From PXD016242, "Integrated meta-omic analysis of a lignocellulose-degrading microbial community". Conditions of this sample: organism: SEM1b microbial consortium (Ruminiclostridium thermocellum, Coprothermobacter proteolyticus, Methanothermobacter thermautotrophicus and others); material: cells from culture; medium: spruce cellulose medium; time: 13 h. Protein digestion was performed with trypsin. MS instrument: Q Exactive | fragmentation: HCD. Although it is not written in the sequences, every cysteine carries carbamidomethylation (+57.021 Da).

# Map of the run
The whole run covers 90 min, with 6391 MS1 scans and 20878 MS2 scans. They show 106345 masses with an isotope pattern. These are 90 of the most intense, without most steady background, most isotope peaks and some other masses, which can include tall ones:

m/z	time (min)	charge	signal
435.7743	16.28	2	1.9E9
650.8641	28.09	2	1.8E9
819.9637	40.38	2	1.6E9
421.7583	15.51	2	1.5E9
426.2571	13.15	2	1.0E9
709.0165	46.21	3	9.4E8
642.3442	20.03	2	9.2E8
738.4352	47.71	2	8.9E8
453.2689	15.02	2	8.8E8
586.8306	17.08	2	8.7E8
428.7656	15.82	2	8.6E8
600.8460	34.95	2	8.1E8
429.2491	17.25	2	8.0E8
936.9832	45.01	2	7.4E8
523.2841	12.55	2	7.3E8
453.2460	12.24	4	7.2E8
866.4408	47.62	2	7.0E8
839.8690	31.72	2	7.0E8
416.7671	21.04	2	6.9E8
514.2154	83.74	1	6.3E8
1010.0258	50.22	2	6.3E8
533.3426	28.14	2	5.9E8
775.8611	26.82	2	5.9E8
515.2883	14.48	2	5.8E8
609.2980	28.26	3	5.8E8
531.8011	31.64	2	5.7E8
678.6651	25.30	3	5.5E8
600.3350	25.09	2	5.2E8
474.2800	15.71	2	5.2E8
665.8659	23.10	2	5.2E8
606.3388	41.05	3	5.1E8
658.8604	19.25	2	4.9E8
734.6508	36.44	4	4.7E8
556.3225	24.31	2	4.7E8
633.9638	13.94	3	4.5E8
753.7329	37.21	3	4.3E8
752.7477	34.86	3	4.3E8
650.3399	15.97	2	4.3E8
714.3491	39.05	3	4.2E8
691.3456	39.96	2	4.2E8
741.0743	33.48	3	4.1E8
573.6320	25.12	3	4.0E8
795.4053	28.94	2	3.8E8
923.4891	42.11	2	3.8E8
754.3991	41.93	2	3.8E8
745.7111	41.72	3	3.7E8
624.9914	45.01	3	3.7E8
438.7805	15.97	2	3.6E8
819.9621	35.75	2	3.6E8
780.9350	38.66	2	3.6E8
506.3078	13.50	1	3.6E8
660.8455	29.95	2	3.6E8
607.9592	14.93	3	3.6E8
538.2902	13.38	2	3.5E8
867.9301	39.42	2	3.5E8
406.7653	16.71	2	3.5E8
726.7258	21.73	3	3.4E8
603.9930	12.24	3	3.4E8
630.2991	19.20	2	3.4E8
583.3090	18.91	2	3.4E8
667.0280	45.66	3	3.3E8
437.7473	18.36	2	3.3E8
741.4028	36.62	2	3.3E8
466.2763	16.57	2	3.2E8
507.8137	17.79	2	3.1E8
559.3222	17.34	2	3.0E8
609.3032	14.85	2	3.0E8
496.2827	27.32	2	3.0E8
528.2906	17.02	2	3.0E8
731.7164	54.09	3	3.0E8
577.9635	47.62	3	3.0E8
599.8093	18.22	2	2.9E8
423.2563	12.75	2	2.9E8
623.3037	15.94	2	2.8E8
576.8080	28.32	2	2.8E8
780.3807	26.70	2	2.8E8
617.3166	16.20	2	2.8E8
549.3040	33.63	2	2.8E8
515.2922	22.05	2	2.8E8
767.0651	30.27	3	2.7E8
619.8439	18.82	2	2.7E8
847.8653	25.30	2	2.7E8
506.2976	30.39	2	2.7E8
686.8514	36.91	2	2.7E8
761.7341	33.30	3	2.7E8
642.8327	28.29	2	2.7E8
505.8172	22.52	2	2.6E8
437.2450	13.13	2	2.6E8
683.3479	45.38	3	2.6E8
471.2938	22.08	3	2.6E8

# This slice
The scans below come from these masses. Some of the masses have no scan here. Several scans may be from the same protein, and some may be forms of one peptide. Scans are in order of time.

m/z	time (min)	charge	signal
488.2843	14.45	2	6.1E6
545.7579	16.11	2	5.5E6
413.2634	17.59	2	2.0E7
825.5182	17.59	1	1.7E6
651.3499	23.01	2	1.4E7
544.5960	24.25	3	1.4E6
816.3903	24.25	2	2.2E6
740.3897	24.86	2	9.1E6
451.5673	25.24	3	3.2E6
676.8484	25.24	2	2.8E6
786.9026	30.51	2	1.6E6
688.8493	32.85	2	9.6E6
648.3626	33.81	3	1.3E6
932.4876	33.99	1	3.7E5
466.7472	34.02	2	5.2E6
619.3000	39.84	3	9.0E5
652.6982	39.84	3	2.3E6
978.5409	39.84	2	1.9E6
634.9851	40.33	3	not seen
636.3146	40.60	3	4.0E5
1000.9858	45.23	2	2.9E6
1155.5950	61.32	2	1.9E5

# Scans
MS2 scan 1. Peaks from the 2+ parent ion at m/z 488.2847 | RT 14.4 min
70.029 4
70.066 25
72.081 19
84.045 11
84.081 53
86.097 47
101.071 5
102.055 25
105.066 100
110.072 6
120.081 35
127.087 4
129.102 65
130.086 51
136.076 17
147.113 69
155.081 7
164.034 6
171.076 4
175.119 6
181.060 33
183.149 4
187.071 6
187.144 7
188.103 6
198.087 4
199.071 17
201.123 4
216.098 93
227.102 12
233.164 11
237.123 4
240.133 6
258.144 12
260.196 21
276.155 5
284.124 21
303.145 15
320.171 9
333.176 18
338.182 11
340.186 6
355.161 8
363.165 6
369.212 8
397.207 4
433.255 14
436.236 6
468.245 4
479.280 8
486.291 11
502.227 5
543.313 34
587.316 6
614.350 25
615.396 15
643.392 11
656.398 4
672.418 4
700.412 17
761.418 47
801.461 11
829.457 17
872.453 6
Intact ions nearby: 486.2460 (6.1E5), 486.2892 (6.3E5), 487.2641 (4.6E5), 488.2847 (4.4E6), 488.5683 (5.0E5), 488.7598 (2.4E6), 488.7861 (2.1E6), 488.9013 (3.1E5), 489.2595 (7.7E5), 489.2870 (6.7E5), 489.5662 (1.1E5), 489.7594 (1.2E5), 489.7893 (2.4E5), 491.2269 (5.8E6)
Peptide: YRLPIGEK
Certainty: near certain
Other possibilities: none found
Peak identities: Imm-P (70.066), Imm-E-H2O (84.045), Imm-K-NH3 (84.081), Imm-L/I (86.097), Imm-E (102.055), y1-H2O (129.102), y1-NH3 (130.086), Imm-Y (136.076), y1 (147.113), y2-H2O (258.144), y2 (276.155), b2-NH3 (303.145), b2 (320.171), y3 (333.176), int(PIGE) (397.207), b3 (433.255), prec-H2O++ (479.280), y5 (543.313), a5 (615.396), b5 (643.392), y6 (656.398), a6 (672.418), b6 (700.412), a7 (801.461), b7 (829.457)
Probably co-isolated: SQFAGPEIK (2+, m/z 488.76): b2 (216.098), y2 (260.196), b3 (363.165), y4 (486.291), y6 (614.350), y7 (761.418)

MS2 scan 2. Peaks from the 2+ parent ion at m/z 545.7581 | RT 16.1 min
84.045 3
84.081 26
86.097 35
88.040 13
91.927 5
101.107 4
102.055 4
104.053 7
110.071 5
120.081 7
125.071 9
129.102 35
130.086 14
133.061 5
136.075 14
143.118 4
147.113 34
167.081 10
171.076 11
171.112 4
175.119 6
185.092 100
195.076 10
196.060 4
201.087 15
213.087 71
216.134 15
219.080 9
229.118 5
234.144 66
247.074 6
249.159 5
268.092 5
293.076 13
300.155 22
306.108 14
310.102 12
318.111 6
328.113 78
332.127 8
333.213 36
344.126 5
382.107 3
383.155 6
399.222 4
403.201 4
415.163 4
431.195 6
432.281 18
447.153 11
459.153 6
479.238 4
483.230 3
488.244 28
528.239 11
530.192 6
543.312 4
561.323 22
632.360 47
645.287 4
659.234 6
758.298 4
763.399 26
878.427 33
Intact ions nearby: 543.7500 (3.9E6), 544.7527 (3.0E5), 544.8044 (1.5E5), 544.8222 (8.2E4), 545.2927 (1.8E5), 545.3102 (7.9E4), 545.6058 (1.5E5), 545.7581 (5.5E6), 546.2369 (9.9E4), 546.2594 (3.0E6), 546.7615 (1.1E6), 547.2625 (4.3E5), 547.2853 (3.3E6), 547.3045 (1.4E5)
Peptide: DPDMAEVVSK
Certainty: near certain
Other possibilities: none found
Peak identities: Imm-E-H2O (84.045), Imm-K-NH3 (84.081), a1 (88.040), Imm-K (101.107), Imm-E (102.055), Imm-M (104.053), y1-H2O (129.102), y1-NH3 (130.086), y1 (147.113), a2 (185.092), b2-H2O (195.076), int(AE) (201.087), b2 (213.087), y2-H2O (216.134), int(DM-CO) (219.080), int(EV) (229.118), y2 (234.144), int(DM) (247.074), int(AEV) (300.155), b3-H2O (310.102), int(DMA) (318.111), b3 (328.113), int(MAE) (332.127), y3 (333.213), int(PDM) (344.126), int(AEVV) (399.222), int(PDMA) (415.163), int(MAEV) (431.195), y4 (432.281), int(DMAE) (447.153), b4 (459.153), y9-H2O++ (479.238), y9++ (488.244), b5 (530.192), y5-H2O (543.312), y5 (561.323), y6 (632.360), b6 (659.234), b7 (758.298), y7 (763.399), y8 (878.427)

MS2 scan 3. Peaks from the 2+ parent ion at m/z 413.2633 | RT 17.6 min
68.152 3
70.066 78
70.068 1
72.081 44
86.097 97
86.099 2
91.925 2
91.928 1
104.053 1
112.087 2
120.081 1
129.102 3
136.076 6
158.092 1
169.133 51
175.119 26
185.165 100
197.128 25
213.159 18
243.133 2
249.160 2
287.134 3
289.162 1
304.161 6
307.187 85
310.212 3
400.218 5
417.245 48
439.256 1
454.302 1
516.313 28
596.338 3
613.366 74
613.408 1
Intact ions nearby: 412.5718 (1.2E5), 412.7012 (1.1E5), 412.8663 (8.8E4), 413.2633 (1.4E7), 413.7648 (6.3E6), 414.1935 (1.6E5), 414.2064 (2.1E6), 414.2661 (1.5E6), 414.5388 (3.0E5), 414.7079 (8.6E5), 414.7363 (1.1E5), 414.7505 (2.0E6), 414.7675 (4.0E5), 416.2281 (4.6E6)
Peptide: VIPVIER
Certainty: very likely
Other possibilities: none found
Peak identities: Imm-P (70.066), Imm-V (72.081), Imm-L/I (86.097), Imm-R-NH3 (112.087), y1-NH3 (158.092), int(PV-CO) (169.133), y1 (175.119), a2 (185.165), int(PV) (197.128), b2 (213.159), int(IE) (243.133), y2-NH3 (287.134), y2 (304.161), y5++ (307.187), b3 (310.212), y3-NH3 (400.218), y3 (417.245), int(PVIE) (439.256), y4 (516.313), y5-NH3 (596.338), y5 (613.366)

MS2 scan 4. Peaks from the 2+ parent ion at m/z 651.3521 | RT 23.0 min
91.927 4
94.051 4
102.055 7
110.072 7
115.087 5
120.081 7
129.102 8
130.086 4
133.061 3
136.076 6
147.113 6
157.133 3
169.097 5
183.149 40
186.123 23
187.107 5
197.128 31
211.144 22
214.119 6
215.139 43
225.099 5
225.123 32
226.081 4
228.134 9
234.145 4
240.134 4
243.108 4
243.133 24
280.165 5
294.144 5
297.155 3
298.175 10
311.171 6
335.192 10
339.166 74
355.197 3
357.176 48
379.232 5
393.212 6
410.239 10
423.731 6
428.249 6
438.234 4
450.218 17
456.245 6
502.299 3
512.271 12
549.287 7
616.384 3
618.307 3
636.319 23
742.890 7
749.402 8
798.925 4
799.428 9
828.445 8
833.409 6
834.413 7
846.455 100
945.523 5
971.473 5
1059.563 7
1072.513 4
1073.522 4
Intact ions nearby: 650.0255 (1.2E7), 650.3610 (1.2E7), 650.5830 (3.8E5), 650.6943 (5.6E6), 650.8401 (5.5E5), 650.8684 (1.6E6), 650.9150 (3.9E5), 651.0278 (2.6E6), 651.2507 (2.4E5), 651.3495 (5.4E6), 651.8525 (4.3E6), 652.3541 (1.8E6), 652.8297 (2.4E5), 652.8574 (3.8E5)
Peptide: ELNVPISVDTSK
Certainty: near certain
Other possibilities: none found
Peak identities: a1 (102.055), y1-H2O (129.102), y1-NH3 (130.086), y1 (147.113), int(SV-H2O) (169.097), int(PI-CO) (183.149), int(NV-CO) (186.123), int(SV) (187.107), int(VP) (197.128), int(PI) (211.144), int(NV) (214.119), a2 (215.139), b2-H2O (225.123), int(LN) (228.134), y2 (234.145), b2 (243.133), int(PIS-H2O) (280.165), int(PIS) (298.175), int(NVP) (311.171), y3 (335.192), b3-H2O (339.166), b3 (357.176), y8++ (423.731), a4 (428.249), b4-H2O (438.234), y4 (450.218), b4 (456.245), int(PISVD) (512.271), y5 (549.287), y6-H2O (618.307), y6 (636.319), y7 (749.402), y8-H2O (828.445), y8 (846.455), y9 (945.523), y10 (1059.563)

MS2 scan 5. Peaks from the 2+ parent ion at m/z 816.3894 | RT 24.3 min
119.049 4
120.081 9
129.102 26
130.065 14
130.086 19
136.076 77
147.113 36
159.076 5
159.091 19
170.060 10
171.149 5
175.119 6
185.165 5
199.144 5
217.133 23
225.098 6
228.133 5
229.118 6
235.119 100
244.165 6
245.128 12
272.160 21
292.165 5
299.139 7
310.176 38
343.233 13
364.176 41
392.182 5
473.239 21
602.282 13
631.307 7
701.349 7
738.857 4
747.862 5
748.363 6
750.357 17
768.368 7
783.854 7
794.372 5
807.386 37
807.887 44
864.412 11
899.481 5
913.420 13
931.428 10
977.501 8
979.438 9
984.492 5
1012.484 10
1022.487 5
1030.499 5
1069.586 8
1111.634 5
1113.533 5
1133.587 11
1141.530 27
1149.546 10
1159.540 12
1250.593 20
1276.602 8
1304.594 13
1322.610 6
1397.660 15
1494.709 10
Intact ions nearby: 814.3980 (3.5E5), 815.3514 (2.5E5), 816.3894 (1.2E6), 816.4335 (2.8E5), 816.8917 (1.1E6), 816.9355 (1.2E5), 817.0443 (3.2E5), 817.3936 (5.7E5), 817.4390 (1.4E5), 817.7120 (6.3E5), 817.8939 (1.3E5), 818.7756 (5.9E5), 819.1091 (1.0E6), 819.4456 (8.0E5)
Peptide: HPFTGIDYIN[+0.9840]YYK
Certainty: near certain
Other possibilities: none found
Peak identities: Imm-F (120.081), y1-H2O (129.102), y1-NH3 (130.086), Imm-Y (136.076), y1 (147.113), int(TG) (159.076), int(PF-CO) (217.133), int(ID) (229.118), b2 (235.119), int(PF) (245.128), int(TGI) (272.160), y2-H2O (292.165), y2 (310.176), b3-H2O (364.176), int(IDY) (392.182), y3 (473.239), int(PFTGID) (631.307), y5 (701.349), y12-H2O++ (738.857), y12++ (747.862), y12++ isotope (748.363), b7-H2O (750.357), b7 (768.368), prec-H2O++ (807.386), prec-H2O++ isotope (807.887), y6 (864.412), b8-H2O (913.420), b8 (931.428), y7 (979.438), b10-H2O (1141.530), y9 (1149.546), b10 (1159.540), y10 (1250.593), b11-H2O (1304.594), b11 (1322.610), y11 (1397.660), y12 (1494.709)

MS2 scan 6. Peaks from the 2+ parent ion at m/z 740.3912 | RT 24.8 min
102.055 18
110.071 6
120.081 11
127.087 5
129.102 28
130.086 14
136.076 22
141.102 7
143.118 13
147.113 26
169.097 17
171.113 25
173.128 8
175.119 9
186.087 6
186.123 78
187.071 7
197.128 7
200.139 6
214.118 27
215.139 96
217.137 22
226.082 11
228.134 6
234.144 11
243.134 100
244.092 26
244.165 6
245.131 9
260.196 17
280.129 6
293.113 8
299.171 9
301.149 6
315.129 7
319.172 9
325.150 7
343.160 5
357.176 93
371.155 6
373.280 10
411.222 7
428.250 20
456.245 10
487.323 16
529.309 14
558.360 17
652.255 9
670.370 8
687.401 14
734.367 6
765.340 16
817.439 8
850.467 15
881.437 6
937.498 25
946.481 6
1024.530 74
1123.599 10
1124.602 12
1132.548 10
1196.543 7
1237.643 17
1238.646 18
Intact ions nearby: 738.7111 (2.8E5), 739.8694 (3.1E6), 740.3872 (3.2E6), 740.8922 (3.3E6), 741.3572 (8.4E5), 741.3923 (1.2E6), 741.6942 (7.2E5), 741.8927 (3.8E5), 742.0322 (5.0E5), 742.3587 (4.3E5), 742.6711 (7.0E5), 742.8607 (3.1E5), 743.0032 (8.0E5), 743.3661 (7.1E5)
Peptide: LENVSSYEANILK
Certainty: near certain
Other possibilities: none found
Peak identities: Imm-E (102.055), y1-H2O (129.102), y1-NH3 (130.086), Imm-Y (136.076), y1 (147.113), int(AN) (186.087), int(NV-CO) (186.123), int(NI-CO) (200.139), int(NV) (214.118), a2 (215.139), int(EN-H2O) (226.082), int(NI) (228.134), b2 (243.134), int(EN) (244.092), y2 (260.196), int(YE) (293.113), int(ANI) (299.171), int(NVS) (301.149), int(EAN) (315.129), int(ENV-H2O) (325.150), int(ENV) (343.160), b3 (357.176), y3 (373.280), a4 (428.250), b4 (456.245), y4 (487.323), y5 (558.360), y6-NH3 (670.370), y6 (687.401), y7 (850.467), y8 (937.498), y9 (1024.530), y10 (1123.599), y10 isotope (1124.602), y11 (1237.643), y11 isotope (1238.646)

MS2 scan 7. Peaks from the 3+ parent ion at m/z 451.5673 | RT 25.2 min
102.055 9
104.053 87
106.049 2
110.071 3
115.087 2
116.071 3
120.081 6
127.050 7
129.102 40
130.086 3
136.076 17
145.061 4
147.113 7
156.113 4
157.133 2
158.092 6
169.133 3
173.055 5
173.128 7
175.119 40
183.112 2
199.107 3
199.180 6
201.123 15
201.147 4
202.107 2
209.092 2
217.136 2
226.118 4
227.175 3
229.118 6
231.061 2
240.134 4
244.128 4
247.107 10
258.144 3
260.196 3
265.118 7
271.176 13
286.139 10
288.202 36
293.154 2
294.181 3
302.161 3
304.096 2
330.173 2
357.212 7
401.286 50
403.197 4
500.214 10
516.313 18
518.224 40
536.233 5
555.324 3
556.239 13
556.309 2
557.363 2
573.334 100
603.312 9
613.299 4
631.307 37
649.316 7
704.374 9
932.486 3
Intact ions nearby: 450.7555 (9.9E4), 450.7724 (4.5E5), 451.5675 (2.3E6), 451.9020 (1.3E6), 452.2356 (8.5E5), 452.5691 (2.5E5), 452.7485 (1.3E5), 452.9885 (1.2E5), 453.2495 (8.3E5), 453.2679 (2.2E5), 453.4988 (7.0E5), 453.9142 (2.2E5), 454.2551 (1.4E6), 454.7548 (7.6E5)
Peptide: EYKDLMGDIIR
Certainty: very likely
Other possibilities: none found
Peak identities: a1 (102.055), Imm-M (104.053), Imm-Y (136.076), int(GD-CO) (145.061), y1-NH3 (158.092), int(GD) (173.055), y1 (175.119), int(II-CO) (199.180), int(DL-CO) (201.123), y3++ (201.147), int(II) (227.175), int(DL) (229.118), int(KD) (244.128), a2 (265.118), y2-NH3 (271.176), int(GDI) (286.139), y2 (288.202), int(MGD) (304.096), int(KDL) (357.212), y3 (401.286), b3-H2O (403.197), y4 (516.313), b4-H2O (518.224), b4 (536.233), y5-H2O (555.324), y5-NH3 (556.309), y5 (573.334), b5-H2O (631.307), b5 (649.316), y6 (704.374), y8 (932.486)

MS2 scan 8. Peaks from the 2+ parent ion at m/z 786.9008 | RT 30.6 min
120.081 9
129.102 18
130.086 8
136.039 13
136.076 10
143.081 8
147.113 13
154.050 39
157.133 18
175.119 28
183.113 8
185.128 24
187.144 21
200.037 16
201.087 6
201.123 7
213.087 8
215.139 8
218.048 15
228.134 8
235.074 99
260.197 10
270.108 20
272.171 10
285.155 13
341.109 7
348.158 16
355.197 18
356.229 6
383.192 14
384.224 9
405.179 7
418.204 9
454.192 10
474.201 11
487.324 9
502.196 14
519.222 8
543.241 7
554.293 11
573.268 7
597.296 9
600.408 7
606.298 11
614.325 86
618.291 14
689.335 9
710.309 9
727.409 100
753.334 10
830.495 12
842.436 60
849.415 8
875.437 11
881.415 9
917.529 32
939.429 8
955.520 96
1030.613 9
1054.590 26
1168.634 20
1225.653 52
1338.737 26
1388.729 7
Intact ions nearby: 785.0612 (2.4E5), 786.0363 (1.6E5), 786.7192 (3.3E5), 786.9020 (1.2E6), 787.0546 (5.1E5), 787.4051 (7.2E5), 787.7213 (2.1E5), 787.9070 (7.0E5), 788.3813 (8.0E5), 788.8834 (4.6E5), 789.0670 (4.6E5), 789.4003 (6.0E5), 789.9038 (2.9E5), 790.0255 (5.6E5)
Peptide: SM[+15.9949]IGNVLDLPVNER
Certainty: very likely
Other possibilities: none found
Peak identities: y1 (175.119), b2 (235.074), int(IGN) (285.155), b3 (348.158), int(IGNV) (384.224), b4 (405.179), y3 (418.204), b5-NH3 (502.196), b5 (519.222), b6-CH4SO (554.293), y5-NH3 (597.296), y5 (614.325), b6 (618.291), y6 (727.409), y7 (842.436), y8 (955.520), y9 (1054.590), y10 (1168.634), y11 (1225.653), y12 (1338.737)

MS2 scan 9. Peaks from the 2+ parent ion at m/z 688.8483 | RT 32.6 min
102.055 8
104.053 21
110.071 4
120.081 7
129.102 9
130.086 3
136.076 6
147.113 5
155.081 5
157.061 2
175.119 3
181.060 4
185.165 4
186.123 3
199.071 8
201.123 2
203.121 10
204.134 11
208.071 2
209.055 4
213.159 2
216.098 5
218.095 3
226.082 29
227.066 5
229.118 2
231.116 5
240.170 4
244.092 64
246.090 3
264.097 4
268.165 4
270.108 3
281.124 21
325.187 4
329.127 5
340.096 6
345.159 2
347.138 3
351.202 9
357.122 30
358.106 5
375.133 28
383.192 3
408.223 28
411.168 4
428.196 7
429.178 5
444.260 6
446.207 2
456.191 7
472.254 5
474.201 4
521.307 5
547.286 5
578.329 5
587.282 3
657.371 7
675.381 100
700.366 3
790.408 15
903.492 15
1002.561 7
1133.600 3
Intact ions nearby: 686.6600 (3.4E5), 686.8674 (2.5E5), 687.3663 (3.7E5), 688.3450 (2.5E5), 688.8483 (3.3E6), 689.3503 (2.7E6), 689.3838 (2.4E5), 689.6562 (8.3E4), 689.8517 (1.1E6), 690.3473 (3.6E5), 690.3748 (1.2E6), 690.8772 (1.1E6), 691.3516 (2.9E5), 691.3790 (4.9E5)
Peptide: ENMVIDPGIGFGK
Certainty: near certain
Other possibilities: none found
Peak identities: a1 (102.055), Imm-M (104.053), Imm-F (120.081), y1-H2O (129.102), y1-NH3 (130.086), y1 (147.113), int(PG) (155.081), int(VI-CO) (185.165), y2-H2O (186.123), int(ID-CO) (201.123), int(MV-CO) (203.121), y2 (204.134), int(VI) (213.159), a2 (216.098), int(NM-CO) (218.095), b2-H2O (226.082), b2-NH3 (227.066), int(ID) (229.118), int(MV) (231.116), b2 (244.092), int(NM) (246.090), int(PGI) (268.165), int(DPG) (270.108), int(PGIG) (325.187), int(NMV) (345.159), a3 (347.138), y3 (351.202), b3-H2O (357.122), b3-NH3 (358.106), b3 (375.133), int(IDPG) (383.192), y4 (408.223), a4 (446.207), b4-H2O (456.191), int(PGIGF) (472.254), b4 (474.201), y5 (521.307), y6 (578.329), b5 (587.282), y7 (675.381), y8 (790.408), y9 (903.492), y10 (1002.561), y11 (1133.600)

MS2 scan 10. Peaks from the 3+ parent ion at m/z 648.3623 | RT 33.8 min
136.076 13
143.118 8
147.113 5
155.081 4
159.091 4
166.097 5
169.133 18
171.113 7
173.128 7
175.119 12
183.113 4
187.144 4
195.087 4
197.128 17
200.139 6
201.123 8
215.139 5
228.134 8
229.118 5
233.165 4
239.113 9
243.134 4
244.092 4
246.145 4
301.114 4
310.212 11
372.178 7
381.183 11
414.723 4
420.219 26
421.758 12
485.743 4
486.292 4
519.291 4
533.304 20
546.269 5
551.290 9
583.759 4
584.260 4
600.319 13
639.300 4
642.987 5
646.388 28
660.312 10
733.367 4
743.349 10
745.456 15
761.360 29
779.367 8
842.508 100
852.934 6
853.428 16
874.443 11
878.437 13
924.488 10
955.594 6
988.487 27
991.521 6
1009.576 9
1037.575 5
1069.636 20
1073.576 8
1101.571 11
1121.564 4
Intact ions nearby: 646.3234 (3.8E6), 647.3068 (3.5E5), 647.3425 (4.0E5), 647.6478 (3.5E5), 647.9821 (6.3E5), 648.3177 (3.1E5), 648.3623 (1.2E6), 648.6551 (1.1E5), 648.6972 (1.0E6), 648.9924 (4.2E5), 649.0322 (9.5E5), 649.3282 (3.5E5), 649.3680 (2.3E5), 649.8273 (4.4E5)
Peptide: M[+15.9949]RELNTLNLPVLLGTSR
Certainty: near certain
Other possibilities: none found
Peak identities: int(LG-CO) (143.118), int(PV-CO) (169.133), int(LG) (171.113), y1 (175.119), int(TL-CO) (187.144), int(PV) (197.128), int(LN-CO) (200.139), int(TL) (215.139), int(LN) (228.134), int(EL) (243.134), int(LPV) (310.212), b6-H2O++ (372.178), b6++ (381.183), y4 (420.219), y8++ (421.758), b8-H2O++ (485.743), y5 (533.304), b4 (546.269), b9++ (551.290), y6 (646.388), b5 (660.312), a6 (733.367), b6-H2O (743.349), y7 (745.456), b6 (761.360), y8 (842.508), b7 (874.443), b8-CH4SO (924.488), y9 (955.594), b8 (988.487), b9-CH4SO (1037.575), y10 (1069.636), a9 (1073.576), b9 (1101.571)

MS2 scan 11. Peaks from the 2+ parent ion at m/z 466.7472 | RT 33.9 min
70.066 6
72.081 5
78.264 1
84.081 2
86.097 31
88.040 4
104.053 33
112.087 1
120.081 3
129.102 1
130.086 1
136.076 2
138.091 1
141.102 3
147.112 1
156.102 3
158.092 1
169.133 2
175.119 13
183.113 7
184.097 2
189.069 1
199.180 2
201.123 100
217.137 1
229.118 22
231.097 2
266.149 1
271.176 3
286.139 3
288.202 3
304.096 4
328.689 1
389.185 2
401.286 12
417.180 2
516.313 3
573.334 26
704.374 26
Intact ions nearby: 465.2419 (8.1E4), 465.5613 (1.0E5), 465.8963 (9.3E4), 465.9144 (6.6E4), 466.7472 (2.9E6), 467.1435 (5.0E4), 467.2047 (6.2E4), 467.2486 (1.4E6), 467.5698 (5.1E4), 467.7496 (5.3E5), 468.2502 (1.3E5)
Relative to scan 7, this peptide measures about 420.20 Da lighter. Recurring here: that scan's y1, y2, y3, y4, y5 and y6. Shifted by that mass: scan 7's b5 to 229.118 (b2 here).
Peptide: DLMGDIIR
Certainty: near certain
Other possibilities: none found
Peak identities: Imm-L/I (86.097), a1 (88.040), Imm-M (104.053), Imm-R-NH3 (112.087), y1-NH3 (158.092), y1 (175.119), int(MG) (189.069), a2 (201.123), b2 (229.118), y2-NH3 (271.176), int(GDI) (286.139), y2 (288.202), int(MGD) (304.096), a4 (389.185), y3 (401.286), b4 (417.180), y4 (516.313), y5 (573.334), y6 (704.374)

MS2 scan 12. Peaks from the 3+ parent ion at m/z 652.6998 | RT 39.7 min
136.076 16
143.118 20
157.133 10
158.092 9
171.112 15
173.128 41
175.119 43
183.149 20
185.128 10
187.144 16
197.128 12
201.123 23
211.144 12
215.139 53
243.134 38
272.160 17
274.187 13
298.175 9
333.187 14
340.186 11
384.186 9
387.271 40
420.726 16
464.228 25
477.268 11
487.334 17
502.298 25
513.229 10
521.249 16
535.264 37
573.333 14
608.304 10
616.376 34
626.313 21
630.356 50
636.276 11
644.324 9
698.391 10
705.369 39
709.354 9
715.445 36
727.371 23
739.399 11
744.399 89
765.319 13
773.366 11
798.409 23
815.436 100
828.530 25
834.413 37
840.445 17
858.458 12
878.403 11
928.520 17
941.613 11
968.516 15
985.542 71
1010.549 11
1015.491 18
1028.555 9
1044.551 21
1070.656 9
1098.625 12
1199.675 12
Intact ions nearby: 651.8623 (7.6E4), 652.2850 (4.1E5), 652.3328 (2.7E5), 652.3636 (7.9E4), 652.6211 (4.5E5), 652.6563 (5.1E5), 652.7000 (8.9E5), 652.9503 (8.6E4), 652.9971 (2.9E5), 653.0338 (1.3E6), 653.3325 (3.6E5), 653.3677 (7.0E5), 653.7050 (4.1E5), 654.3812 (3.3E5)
Peptide: LEGTAATITLGIANGADIVR
Certainty: near certain
Other possibilities: none found
Peak identities: int(LG-CO) (143.118), int(IA-CO) (157.133), y1-NH3 (158.092), int(LG) (171.112), y1 (175.119), int(IA) (185.128), a2 (215.139), b2 (243.134), a3 (272.160), y2 (274.187), y3 (387.271), y4 (502.298), y5 (573.333), b7-H2O (626.313), y6 (630.356), b7 (644.324), y7-NH3 (727.371), b8-H2O (739.399), y7 (744.399), y8-NH3 (798.409), y8 (815.436), b9-H2O (840.445), b9 (858.458), y9 (928.520), y10-NH3 (968.516), y10 (985.542), b11-H2O (1010.549), b11 (1028.555), y11 (1098.625), y12 (1199.675)

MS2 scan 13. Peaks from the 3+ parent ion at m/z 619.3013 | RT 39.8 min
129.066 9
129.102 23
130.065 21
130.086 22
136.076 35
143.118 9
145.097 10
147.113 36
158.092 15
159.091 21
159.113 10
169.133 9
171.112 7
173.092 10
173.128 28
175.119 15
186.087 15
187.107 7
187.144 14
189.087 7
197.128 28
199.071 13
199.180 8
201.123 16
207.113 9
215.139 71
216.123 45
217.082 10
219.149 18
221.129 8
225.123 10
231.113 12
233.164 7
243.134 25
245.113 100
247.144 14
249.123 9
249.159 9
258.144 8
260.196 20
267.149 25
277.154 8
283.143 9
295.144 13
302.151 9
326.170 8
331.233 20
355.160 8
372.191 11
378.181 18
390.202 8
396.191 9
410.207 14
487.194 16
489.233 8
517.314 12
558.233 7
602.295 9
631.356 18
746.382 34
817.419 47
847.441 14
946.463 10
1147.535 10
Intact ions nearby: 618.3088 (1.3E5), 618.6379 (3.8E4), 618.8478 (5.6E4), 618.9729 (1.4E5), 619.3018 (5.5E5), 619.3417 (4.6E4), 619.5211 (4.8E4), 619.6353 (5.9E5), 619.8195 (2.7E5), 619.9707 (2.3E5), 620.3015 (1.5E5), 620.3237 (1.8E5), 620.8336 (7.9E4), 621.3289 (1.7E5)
Peptide: not identified

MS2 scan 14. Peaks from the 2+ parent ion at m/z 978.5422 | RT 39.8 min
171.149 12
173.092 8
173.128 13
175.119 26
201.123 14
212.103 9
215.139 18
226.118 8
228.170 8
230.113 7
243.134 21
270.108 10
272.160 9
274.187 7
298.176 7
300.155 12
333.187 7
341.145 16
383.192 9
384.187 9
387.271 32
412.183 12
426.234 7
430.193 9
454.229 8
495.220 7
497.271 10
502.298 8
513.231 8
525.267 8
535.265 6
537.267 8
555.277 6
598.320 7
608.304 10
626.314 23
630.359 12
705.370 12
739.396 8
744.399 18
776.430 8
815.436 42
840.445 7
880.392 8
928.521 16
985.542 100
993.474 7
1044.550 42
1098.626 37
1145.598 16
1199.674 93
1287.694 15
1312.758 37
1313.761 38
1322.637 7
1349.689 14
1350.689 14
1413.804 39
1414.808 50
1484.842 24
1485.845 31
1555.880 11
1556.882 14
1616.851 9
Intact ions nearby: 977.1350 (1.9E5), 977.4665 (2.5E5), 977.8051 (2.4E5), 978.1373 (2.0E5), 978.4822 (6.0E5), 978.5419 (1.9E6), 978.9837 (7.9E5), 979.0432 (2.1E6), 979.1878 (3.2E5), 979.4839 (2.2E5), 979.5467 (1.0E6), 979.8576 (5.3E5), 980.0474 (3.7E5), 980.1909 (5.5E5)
Same neutral mass as scan 12, in a different charge state and at about the same time. Recurring here: that scan's y4, y6, y7, y8, y9, y10, y11 and y12.
Peptide: LEGTAATITLGIANGADIVR
Certainty: near certain
Other possibilities: none found
Peak identities: int(TA) (173.092), y1 (175.119), int(GTA-H2O) (212.103), a2 (215.139), int(GTA) (230.113), b2 (243.134), a3 (272.160), y2 (274.187), b3 (300.155), b4-H2O (383.192), y3 (387.271), b5-H2O (454.229), y4 (502.298), b6-H2O (525.267), b7-H2O (626.314), y6 (630.359), b8-H2O (739.396), y7 (744.399), y8 (815.436), b9-H2O (840.445), y9 (928.521), y10 (985.542), y11 (1098.626), y12 (1199.674), y13 (1312.758), y13 isotope (1313.761), y14 (1413.804), y14 isotope (1414.808), y15 (1484.842), y15 isotope (1485.845), y16 (1555.880), y16 isotope (1556.882)

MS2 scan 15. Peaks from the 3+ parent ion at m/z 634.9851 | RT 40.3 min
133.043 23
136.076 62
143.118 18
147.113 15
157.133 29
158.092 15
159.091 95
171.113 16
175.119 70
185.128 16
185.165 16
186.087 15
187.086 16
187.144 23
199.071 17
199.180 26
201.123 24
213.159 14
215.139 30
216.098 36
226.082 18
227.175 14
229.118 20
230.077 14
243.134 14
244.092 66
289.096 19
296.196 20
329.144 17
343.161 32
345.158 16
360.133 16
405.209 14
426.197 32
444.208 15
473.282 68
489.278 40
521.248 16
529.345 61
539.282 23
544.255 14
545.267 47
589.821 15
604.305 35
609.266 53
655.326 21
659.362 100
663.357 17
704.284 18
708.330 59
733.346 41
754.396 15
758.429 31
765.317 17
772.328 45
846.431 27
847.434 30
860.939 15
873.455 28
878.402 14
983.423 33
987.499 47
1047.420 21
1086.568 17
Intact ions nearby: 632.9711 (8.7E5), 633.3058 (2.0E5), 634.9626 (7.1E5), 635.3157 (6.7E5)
Peptide: ALCAGACIVNDVWGLQR
Certainty: near certain
Other possibilities: none found
Peak identities: Imm-C(cam) (133.043), a2 (157.133), y1-NH3 (158.092), Imm-W (159.091), y1 (175.119), b2 (185.128), int(CAG) (289.096), int(VND) (329.144), b3 (345.158), int(CAGA) (360.133), y4 (473.282), b6 (544.255), y5 (659.362), b7 (704.284), y6 (758.429), y7 (873.455), y8 (987.499), y9 (1086.568)

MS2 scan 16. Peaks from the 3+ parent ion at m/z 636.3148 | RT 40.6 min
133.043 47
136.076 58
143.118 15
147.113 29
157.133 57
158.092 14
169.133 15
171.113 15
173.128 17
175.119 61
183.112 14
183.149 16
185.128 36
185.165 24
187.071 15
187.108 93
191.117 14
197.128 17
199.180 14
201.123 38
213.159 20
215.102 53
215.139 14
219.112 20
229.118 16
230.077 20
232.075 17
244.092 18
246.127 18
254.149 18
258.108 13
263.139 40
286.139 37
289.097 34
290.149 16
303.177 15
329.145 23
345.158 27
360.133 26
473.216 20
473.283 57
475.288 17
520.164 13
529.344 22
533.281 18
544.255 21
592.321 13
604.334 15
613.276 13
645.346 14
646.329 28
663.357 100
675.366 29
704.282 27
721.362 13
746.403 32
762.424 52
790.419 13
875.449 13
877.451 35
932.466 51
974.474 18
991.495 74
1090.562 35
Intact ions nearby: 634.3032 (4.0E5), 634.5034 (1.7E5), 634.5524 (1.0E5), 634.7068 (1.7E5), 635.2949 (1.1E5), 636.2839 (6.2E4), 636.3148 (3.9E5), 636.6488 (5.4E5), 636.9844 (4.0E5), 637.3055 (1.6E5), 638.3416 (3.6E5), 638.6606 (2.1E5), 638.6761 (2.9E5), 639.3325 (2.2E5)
Compared with scan 15, this peptide measures about 3.99 Da heavier. The peaks in common include that scan's b2, b3, b6, b7, y1 and y4. Shifted by that mass: scan 15's y5 to 663.357, y6 to 762.424, y7 to 877.451, y8 to 991.495, y9 to 1090.562.
Peptide: ALCAGACIVNDVW[+3.9949]GLQR
Certainty: very likely
Other possibilities: none found
Peak identities: Imm-C(cam) (133.043), a2 (157.133), y1-NH3 (158.092), y1 (175.119), b2 (185.128), int(CAG) (289.097), y2 (303.177), int(VND) (329.145), b3 (345.158), int(CAGA) (360.133), b5 (473.216), y4 (473.283), b6 (544.255), y5-NH3 (646.329), y5 (663.357), b7 (704.282), y6 (762.424), y7 (877.451), y8-NH3 (974.474), y8 (991.495), y9 (1090.562)

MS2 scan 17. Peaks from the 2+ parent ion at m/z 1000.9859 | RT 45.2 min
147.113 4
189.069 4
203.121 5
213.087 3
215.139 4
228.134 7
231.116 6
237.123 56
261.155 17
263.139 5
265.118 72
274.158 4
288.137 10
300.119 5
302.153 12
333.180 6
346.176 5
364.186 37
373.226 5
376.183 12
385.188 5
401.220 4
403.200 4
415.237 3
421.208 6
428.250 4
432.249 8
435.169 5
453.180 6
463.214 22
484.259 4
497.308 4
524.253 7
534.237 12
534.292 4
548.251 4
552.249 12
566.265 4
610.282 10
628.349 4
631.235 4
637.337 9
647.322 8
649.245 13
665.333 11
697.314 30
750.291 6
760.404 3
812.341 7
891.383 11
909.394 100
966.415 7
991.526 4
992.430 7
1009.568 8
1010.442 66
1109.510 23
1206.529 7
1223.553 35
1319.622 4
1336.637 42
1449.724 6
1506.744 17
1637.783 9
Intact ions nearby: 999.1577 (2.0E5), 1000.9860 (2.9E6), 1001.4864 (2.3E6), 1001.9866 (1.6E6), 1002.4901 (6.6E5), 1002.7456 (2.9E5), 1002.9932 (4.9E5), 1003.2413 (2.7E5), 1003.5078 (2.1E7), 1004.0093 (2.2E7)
Peptide: TYVMGILNVTPDSFSDGGK
Certainty: near certain
Other possibilities: none found
Peak identities: y1 (147.113), int(MG) (189.069), int(VM-CO) (203.121), int(PD) (213.087), int(LN) (228.134), int(VM) (231.116), a2 (237.123), y3 (261.155), int(YV) (263.139), b2 (265.118), int(VMG) (288.137), int(PDS) (300.119), int(MGI) (302.153), b3-H2O (346.176), b3 (364.186), y4 (376.183), int(VMGI) (401.220), int(MGIL) (415.237), int(LNVT) (428.250), y5 (463.214), a5 (524.253), b5-H2O (534.237), b5 (552.249), y6 (610.282), a6 (637.337), b6-H2O (647.322), int(PDSFSD) (649.245), b6 (665.333), y7 (697.314), b7-H2O (760.404), y8 (812.341), y9-H2O (891.383), y9 (909.394), b9 (991.526), y10-H2O (992.430), y10 (1010.442), y11 (1109.510), y12-NH3 (1206.529), y12 (1223.553), y13 (1336.637), y14 (1449.724), y15 (1506.744), y16 (1637.783)

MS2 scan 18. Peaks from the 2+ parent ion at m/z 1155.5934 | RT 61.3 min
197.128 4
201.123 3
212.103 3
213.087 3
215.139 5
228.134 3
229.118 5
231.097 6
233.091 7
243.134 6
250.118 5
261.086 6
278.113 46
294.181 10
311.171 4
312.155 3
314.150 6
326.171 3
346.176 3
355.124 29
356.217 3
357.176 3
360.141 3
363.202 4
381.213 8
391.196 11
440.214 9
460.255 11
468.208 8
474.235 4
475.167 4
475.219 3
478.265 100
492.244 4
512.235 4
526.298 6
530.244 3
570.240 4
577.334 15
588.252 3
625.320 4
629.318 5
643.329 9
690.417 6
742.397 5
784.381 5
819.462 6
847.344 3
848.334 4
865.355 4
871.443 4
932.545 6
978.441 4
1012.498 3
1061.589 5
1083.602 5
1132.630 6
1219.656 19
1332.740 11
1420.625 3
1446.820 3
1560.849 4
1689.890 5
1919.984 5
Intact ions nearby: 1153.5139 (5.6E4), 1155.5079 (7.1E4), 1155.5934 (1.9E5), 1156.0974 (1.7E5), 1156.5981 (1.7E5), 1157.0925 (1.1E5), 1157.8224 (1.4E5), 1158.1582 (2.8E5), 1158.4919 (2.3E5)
Peptide: YNITEEDLLSAELELVPSFK
Certainty: near certain
Other possibilities: none found
Peak identities: int(VP) (197.128), int(LS) (201.123), int(TE-H2O) (213.087), int(IT) (215.139), int(NI) (228.134), int(DL) (229.118), int(TE) (231.097), int(EL) (243.134), a2 (250.118), b2-NH3 (261.086), b2 (278.113), y2 (294.181), int(LEL) (356.217), int(TEE) (360.141), a3 (363.202), y3 (381.213), b3 (391.196), y4-H2O (460.255), b4-H2O (474.235), int(TEED) (475.167), b4-NH3 (475.219), y4 (478.265), b4 (492.244), y5 (577.334), y6 (690.417), y7 (819.462), b7-H2O (847.344), b7-NH3 (848.334), b7 (865.355), y8 (932.545), b8 (978.441), y9 (1061.589), y10 (1132.630), y11 (1219.656), y12 (1332.740), y14 (1560.849), y15 (1689.890), y17 (1919.984)

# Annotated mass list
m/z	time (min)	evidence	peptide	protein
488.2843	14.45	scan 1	YRLPIGEK	Dihydropteroate synthase (A3DIK2)
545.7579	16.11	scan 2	DPDMAEVVSK	Dihydropteroate synthase (A3DIK2)
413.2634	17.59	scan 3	VIPVIER	Dihydropteroate synthase (A3DIK2)
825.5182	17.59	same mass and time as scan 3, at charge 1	VIPVIER	Dihydropteroate synthase (A3DIK2)
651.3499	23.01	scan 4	ELNVPISVDTSK	Dihydropteroate synthase (A3DIK2)
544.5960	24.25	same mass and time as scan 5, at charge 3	HPFTGIDYIN[+0.9840]YYK	F420-0:Gamma-glutamyl ligase (A0A1H3ATD7)
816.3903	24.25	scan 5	HPFTGIDYIN[+0.9840]YYK	F420-0:Gamma-glutamyl ligase (A0A1H3ATD7)
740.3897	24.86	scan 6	LENVSSYEANILK	Dihydropteroate synthase (A3DIK2)
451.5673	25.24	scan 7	EYKDLMGDIIR	Dihydropteroate synthase (A3DIK2)
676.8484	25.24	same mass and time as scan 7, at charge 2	EYKDLMGDIIR	Dihydropteroate synthase (A3DIK2)
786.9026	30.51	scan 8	SM[+15.9949]IGNVLDLPVNER	Dihydropteroate synthase (A3DIK2)
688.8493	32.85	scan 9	ENMVIDPGIGFGK	Dihydropteroate synthase (A3DIK2)
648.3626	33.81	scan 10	M[+15.9949]RELNTLNLPVLLGTSR	Dihydropteroate synthase (A3DIK2)
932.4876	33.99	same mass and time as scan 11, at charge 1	DLMGDIIR	Dihydropteroate synthase (A3DIK2)
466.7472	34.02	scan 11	DLMGDIIR	Dihydropteroate synthase (A3DIK2)
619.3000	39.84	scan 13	unknown	-
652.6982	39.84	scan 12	LEGTAATITLGIANGADIVR	Dihydropteroate synthase (A3DIK2)
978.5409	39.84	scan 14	LEGTAATITLGIANGADIVR	Dihydropteroate synthase (A3DIK2)
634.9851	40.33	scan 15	ALCAGACIVNDVWGLQR	Dihydropteroate synthase (A3DIK2)
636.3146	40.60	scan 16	ALCAGACIVNDVW[+3.9949]GLQR	Dihydropteroate synthase (A3DIK2)
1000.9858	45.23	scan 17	TYVMGILNVTPDSFSDGGK	Dihydropteroate synthase (A3DIK2)
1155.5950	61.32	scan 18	YNITEEDLLSAELELVPSFK	M18 family aminopeptidase (A3DDD2)

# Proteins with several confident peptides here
- Scans 1, 2, 3, 4, 6, 7, 8, 9, 10, 11, 12, 14, 15, 16 and 17: 13 peptides of Dihydropteroate synthase (Cthe_2581, A3DIK2, Acetivibrio thermocellus). These scans cover residues 43-55, 131-157, 202-208, 212-223, 230-256, 271-281, 298-310, 322-338 and 340-373 of its 393 residues.